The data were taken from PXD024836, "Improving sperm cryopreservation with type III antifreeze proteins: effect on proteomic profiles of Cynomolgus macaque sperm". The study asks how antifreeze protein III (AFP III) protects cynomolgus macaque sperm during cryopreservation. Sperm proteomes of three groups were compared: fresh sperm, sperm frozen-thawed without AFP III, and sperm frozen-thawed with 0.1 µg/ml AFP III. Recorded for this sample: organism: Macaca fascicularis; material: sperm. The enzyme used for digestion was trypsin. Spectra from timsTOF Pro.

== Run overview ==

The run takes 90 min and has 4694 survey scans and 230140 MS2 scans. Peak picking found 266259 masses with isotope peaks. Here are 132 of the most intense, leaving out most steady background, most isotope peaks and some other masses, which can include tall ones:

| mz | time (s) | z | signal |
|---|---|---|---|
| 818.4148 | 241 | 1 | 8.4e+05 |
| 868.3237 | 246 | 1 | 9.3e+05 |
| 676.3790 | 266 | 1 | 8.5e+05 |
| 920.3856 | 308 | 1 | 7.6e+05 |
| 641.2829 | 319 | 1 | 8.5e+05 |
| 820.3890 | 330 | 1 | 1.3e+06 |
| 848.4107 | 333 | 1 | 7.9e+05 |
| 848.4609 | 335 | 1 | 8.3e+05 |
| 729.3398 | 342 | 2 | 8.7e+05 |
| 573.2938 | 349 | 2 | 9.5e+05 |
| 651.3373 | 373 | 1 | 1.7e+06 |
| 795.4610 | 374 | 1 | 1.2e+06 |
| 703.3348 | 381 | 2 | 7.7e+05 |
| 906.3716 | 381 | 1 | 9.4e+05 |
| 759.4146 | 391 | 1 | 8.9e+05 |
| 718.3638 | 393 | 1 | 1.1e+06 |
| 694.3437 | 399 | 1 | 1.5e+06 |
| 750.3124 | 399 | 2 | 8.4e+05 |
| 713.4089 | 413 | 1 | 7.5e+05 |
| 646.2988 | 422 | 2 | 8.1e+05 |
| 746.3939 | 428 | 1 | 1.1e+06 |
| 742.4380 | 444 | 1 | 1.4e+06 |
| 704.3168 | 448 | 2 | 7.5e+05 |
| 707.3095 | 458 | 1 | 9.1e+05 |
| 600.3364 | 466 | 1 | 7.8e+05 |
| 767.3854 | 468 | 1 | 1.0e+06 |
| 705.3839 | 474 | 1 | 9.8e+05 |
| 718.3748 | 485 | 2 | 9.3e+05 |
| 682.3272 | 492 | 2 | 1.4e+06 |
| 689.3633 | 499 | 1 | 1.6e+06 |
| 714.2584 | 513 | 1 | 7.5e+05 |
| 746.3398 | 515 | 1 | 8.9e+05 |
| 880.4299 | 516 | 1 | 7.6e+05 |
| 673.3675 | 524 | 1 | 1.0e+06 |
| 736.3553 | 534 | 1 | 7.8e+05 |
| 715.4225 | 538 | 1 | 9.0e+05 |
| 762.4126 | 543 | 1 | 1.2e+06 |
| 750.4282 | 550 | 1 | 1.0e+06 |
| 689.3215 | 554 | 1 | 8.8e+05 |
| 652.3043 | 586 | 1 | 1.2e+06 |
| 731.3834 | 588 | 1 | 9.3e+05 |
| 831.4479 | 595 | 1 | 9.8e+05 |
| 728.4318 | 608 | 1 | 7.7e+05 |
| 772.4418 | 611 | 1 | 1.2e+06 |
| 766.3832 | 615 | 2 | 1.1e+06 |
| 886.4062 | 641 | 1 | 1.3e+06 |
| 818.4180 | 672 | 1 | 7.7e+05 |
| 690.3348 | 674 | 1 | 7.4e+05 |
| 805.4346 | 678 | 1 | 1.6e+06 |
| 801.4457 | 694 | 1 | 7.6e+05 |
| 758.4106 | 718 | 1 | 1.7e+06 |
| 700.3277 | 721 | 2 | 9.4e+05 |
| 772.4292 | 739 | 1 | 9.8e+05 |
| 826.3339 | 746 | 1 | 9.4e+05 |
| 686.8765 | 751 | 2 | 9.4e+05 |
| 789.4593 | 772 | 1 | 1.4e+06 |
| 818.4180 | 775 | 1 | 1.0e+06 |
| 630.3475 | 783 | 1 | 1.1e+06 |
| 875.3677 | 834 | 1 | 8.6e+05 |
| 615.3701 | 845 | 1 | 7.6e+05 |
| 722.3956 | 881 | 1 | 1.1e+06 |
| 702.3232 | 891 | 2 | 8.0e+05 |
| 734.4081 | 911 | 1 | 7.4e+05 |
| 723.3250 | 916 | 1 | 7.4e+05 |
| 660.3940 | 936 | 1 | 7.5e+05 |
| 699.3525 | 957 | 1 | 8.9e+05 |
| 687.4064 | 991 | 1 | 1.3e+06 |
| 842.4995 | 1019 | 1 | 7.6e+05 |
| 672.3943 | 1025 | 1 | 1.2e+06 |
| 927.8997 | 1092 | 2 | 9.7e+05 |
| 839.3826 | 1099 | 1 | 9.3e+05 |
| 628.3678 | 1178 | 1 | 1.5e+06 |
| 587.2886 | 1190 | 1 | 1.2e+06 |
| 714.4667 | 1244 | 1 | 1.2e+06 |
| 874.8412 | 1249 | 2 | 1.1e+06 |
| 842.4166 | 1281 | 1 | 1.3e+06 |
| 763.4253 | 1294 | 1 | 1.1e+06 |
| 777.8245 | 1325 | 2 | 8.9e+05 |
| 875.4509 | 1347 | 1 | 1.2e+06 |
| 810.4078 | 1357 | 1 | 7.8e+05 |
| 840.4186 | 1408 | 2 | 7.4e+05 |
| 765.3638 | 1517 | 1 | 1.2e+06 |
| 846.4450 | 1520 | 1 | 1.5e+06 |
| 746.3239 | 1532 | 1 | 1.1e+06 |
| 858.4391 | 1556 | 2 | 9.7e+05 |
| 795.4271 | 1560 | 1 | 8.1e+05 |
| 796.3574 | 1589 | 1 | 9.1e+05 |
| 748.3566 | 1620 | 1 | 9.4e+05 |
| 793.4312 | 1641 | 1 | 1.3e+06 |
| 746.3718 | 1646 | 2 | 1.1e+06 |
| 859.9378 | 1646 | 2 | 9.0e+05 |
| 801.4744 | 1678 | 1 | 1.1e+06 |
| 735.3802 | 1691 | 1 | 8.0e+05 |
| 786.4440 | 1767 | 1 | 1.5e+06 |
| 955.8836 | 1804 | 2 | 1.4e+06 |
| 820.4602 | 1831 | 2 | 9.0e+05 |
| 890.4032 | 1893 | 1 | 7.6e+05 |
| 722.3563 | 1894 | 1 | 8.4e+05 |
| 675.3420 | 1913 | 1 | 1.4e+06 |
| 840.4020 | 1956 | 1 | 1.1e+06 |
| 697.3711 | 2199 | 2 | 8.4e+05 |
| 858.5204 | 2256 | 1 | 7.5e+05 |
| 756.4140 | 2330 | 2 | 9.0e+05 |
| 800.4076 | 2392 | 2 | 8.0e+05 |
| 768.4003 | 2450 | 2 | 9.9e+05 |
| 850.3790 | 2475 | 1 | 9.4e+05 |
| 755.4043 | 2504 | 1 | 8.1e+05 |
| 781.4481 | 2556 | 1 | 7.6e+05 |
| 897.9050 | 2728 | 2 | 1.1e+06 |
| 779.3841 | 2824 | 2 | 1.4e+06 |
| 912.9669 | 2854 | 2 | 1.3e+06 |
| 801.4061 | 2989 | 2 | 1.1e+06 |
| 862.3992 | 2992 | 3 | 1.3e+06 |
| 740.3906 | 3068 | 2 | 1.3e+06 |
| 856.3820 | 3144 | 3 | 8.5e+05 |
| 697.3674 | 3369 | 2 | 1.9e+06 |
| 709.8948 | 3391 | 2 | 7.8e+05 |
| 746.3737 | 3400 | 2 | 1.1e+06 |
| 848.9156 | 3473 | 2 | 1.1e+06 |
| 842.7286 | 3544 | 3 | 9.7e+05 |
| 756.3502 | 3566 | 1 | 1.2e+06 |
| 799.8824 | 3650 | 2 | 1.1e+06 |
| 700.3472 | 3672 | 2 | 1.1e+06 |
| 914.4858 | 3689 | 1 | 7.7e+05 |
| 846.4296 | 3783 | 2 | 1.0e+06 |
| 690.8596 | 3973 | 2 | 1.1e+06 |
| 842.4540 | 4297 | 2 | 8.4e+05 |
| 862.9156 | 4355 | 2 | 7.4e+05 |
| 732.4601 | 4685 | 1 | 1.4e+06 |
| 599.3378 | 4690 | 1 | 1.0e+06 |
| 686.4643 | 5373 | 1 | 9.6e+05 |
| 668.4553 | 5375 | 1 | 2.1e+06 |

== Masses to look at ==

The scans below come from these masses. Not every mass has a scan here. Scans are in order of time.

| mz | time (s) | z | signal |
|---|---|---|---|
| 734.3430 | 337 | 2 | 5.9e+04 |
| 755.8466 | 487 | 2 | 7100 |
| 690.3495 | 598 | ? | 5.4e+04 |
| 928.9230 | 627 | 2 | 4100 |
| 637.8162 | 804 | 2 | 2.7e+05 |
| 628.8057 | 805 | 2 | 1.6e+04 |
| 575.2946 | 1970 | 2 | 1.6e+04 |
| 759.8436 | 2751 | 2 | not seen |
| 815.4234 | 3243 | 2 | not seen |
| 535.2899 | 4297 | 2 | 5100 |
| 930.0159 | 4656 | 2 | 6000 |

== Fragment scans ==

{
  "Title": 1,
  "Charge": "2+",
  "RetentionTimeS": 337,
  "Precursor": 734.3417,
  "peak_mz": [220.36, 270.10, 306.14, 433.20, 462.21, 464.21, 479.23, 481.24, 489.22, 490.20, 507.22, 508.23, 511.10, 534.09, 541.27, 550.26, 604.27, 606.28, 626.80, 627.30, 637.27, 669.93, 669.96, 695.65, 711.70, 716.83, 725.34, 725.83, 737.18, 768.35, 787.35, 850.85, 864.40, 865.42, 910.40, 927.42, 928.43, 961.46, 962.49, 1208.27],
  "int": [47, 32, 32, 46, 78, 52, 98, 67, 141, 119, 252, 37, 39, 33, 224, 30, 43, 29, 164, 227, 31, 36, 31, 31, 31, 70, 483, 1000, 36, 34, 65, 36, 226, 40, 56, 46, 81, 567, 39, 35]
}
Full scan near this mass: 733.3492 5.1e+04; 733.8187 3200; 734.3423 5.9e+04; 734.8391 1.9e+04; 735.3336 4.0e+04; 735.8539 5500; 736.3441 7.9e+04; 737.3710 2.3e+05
Peak identities: 541.27 (y5); 864.40 (y8); 961.46 (y9); 481.24 (y9 2+); 626.80 (y12 2+); 507.22 (b5); 604.27 (b6); 927.42 (b9); 464.21 (b9 2+); 489.22 (b5-H2O); 490.20 (b5-NH3); 910.40 (b9-NH3); 479.23 (a5); 725.34 (p-H2O 2+); 725.83 (p-NH3 2+); 270.10 (internal GPD); 627.30 (y12 2+ 13C)
Leading candidate: QSPGHPPPEPGPDR, probability 90%

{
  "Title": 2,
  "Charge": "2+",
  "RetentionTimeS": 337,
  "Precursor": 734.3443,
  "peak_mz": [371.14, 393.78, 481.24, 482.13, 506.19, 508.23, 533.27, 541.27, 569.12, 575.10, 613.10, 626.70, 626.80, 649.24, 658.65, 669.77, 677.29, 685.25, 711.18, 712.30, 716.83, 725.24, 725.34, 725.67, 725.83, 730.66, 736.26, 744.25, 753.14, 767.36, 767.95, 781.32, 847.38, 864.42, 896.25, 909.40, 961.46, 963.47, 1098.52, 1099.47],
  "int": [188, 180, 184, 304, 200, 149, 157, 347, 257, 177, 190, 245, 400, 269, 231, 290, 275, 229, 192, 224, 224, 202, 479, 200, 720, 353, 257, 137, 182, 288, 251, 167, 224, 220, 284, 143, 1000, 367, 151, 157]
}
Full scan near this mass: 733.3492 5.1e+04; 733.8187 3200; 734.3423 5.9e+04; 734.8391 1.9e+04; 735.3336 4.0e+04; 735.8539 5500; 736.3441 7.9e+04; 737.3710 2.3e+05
The same precursor as scan 1 and at about the same time. Shared peaks include that scan's y5, y8, y9, y9 2+ and y12 2+.
Peak identities: 541.27 (y5); 767.36 (y7); 864.42 (y8); 961.46 (y9); 481.24 (y9 2+); 1098.52 (y10); 626.80 (y12 2+); 847.38 (y8-NH3); 909.40 (b9-H2O); 725.34 (p-H2O 2+); 725.83 (p-NH3 2+)
Leading candidate: QSPGHPPPEPGPDR, probability 90%

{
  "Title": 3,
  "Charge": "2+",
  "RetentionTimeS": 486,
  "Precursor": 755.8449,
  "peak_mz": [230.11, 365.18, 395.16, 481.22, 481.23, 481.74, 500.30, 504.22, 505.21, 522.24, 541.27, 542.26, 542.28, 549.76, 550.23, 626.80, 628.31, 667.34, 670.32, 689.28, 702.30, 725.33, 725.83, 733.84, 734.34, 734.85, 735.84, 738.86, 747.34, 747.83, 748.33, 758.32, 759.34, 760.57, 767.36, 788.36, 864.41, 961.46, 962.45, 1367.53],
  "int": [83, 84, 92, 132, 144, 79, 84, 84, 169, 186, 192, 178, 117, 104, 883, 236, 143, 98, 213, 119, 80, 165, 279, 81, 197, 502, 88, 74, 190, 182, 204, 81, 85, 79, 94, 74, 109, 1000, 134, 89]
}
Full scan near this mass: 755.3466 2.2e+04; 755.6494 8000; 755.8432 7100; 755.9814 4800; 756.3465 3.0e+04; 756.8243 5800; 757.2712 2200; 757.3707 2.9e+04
Relative to scan 2, this peptide measures about 43.00 Da heavier. Shared peaks include scan 2's y5, y7, y8, y9, y9 2+ and y12 2+.
Peak identities: 541.27 (y5); 670.32 (y6); 767.36 (y7); 864.41 (y8); 961.46 (y9); 481.23 (y9 2+); 549.76 (y10 2+); 626.80 (y12 2+); 550.23 (b5); 395.16 (b4-H2O); 522.24 (a5); 747.34 (p-NH3 2+)
Leading candidate: (carb)-QSPGHPPPEPGPDR, probability 85%

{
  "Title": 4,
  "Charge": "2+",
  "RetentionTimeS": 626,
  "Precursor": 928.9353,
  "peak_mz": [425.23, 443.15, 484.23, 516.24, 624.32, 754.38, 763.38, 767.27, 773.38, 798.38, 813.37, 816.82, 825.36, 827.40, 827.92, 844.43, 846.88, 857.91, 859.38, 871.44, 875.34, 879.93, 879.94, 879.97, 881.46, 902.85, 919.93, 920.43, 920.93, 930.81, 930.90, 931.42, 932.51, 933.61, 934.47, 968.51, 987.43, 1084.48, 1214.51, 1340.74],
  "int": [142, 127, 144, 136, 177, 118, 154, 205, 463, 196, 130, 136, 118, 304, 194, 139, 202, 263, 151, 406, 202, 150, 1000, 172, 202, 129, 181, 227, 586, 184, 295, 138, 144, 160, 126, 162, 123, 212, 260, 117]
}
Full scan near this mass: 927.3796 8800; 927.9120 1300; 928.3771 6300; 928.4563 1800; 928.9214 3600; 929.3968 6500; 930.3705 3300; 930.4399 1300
Peak identities: none
Leading candidate: no confident match

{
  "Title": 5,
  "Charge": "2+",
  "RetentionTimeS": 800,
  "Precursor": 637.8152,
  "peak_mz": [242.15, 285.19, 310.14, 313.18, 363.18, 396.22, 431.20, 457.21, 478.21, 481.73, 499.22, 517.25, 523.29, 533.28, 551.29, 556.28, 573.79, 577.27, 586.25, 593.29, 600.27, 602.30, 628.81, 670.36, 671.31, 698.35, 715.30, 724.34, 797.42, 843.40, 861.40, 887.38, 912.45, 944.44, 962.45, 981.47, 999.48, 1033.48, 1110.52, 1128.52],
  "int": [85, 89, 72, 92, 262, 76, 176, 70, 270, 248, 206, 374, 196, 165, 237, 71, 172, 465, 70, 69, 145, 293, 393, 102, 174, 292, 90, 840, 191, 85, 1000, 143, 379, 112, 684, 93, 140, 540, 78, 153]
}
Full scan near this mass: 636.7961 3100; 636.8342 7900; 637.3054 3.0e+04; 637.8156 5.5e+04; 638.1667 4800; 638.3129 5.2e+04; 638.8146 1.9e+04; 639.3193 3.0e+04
Peak identities: 363.18 (y3); 478.21 (y4); 577.27 (y5); 724.34 (y6); 861.40 (y7); 431.20 (y7 2+); 962.45 (y8); 481.73 (y8 2+); 1033.48 (y9); 517.25 (y9 2+); 573.79 (y10 2+); 602.30 (y11 2+); 242.15 (b3); 313.18 (b4); 551.29 (b6); 698.35 (b7); 797.42 (b8); 912.45 (b9); 999.48 (b10); 1128.52 (b11); 843.40 (y7-H2O); 944.44 (y8-H2O); 593.29 (y11-H2O 2+); 396.22 (b5-H2O); 533.28 (b6-H2O); 981.47 (b10-H2O); 1110.52 (b11-H2O); 285.19 (a4); 523.29 (a6); 670.36 (a7); 628.81 (p-H2O 2+); 310.14 (internal ATH); 457.21 (internal ATHF); 499.22 (internal HFVD)
Leading candidate: AGIATHFVDSEK, probability 99%

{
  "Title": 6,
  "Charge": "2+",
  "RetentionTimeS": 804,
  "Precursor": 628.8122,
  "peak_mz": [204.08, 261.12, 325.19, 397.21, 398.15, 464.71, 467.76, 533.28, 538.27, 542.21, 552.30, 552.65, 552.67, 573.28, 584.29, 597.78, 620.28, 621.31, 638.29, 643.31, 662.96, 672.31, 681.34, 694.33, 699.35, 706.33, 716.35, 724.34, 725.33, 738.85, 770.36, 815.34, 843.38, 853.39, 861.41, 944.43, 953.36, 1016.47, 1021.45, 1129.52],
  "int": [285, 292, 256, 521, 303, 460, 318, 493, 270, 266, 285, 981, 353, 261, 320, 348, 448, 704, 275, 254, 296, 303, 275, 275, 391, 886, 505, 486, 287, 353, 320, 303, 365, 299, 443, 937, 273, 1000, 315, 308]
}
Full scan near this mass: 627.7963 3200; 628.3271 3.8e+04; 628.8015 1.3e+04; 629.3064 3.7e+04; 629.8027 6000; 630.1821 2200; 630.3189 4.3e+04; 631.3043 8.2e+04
Peak identities: none
Leading candidate: no peptide assigned

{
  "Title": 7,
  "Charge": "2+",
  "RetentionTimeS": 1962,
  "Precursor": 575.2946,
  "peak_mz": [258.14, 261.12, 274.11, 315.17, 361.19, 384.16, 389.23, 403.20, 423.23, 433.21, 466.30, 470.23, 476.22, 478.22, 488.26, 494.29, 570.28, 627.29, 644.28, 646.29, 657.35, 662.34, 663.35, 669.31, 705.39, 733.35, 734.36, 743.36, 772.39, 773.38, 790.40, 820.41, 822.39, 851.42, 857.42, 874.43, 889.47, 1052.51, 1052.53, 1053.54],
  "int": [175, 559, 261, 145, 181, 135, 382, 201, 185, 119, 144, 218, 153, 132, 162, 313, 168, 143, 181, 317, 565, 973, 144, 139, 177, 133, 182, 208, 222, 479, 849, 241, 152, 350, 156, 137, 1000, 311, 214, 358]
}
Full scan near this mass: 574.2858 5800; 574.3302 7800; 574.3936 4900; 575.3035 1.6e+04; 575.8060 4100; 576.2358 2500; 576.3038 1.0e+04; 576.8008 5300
Peak identities: 389.23 (y3); 662.34 (y5); 790.40 (y6); 889.47 (y7); 1052.53 (y8); 261.12 (b2); 874.43 (b7); 258.14 (y2-H2O); 772.39 (y6-H2O); 773.38 (y6-NH3); 470.23 (b4-H2O); 743.36 (b6-H2O); 857.42 (b7-NH3)
Leading candidate: PYVQSWLEK, probability 99%

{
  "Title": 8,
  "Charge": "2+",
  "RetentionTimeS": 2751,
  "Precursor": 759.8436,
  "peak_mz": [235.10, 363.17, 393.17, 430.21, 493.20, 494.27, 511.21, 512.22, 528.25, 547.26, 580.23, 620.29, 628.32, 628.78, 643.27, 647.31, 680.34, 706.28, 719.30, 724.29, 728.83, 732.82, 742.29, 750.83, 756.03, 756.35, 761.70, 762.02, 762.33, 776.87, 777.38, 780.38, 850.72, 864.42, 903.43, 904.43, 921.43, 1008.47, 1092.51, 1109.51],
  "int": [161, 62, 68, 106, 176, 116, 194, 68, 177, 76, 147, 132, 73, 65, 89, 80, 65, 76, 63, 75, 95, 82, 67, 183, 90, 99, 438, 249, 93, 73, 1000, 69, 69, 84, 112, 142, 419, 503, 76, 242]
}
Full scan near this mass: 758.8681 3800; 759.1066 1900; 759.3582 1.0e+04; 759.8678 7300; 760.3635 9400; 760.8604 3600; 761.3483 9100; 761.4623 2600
Peak identities: 494.27 (y4); 680.34 (y6); 777.38 (y7); 864.42 (y8); 921.43 (y9); 1008.47 (y10); 1109.51 (y11); 628.78 (y12 2+); 511.21 (b4); 742.29 (b7); 903.43 (y9-H2O); 904.43 (y9-NH3); 1092.51 (y11-NH3); 620.29 (y12-NH3 2+); 493.20 (b4-H2O); 580.23 (b5-H2O); 724.29 (b7-H2O); 235.10 (a2); 750.83 (p-H2O 2+); 393.17 (internal FTSG)
Leading candidate: DFFTSGSPGETAFR, probability 99%

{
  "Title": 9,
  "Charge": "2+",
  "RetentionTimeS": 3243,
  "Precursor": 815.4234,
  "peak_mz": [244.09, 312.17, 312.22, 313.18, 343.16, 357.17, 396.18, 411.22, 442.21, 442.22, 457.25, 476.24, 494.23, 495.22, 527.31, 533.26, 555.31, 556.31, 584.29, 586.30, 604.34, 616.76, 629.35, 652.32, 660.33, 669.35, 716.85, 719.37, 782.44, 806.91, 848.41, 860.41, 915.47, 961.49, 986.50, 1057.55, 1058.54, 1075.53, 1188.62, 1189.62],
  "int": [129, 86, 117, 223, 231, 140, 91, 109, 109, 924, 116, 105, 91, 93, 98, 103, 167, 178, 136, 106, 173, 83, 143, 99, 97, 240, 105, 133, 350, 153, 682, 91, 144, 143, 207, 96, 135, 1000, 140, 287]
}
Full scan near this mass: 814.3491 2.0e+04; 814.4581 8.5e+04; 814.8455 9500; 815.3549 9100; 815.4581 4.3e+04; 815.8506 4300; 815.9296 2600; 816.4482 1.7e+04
Peak identities: 604.34 (y5); 719.37 (y6); 848.41 (y7); 961.49 (y8); 1075.53 (y9); 1188.62 (y10); 313.18 (b3); 442.22 (b4); 555.31 (b5); 669.35 (b6); 782.44 (b7); 586.30 (y10-NH3 2+); 652.32 (b6-NH3); 527.31 (a5); 806.91 (p-NH3 2+); 244.09 (internal NE); 357.17 (internal NEI)
Leading candidate: VVNEINIEDLC(cam)LAK, probability 99%

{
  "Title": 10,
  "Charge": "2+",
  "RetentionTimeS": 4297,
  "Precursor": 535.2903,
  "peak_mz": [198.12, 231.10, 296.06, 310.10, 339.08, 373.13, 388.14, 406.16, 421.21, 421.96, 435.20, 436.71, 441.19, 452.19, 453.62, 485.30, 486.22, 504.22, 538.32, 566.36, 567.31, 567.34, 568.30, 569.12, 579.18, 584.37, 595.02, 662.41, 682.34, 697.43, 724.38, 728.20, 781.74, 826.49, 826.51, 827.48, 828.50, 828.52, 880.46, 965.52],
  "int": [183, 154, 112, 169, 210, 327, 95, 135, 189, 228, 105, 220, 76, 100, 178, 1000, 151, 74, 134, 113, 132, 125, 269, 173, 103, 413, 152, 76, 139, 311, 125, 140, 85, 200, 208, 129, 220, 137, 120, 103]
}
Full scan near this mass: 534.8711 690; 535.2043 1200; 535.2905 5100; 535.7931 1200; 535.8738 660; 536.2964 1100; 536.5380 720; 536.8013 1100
Peak identities: 485.30 (y4); 584.37 (y5); 826.51 (y7); 373.13 (b3); 486.22 (b4); 682.34 (b6); 567.34 (y5-NH3)
Leading candidate: NEEIVPQIK, probability 98%

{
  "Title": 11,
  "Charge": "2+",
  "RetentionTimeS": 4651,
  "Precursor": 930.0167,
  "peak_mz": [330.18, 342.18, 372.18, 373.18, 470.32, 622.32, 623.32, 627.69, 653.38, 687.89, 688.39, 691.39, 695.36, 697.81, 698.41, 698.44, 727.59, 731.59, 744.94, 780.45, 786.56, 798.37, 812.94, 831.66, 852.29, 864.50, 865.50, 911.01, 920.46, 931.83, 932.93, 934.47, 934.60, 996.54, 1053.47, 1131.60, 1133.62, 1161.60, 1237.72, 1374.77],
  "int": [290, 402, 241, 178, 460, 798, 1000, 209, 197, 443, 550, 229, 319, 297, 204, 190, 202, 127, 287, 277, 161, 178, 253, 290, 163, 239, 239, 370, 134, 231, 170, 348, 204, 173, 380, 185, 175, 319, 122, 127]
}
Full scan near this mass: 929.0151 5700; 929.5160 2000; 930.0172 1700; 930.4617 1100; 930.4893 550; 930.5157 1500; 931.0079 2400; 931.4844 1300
Peak identities: none
Leading candidate: unidentified

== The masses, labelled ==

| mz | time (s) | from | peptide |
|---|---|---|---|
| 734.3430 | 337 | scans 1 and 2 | QSPGHPPPEPGPDR |
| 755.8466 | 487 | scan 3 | (carb)-QSPGHPPPEPGPDR |
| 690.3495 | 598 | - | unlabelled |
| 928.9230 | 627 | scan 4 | unlabelled |
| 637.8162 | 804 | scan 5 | AGIATHFVDSEK |
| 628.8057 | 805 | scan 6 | unlabelled |
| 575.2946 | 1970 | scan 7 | PYVQSWLEK |
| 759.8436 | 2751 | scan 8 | DFFTSGSPGETAFR |
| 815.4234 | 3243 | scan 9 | VVNEINIEDLC(cam)LAK |
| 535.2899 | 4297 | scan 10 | NEEIVPQIK |
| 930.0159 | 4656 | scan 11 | unlabelled |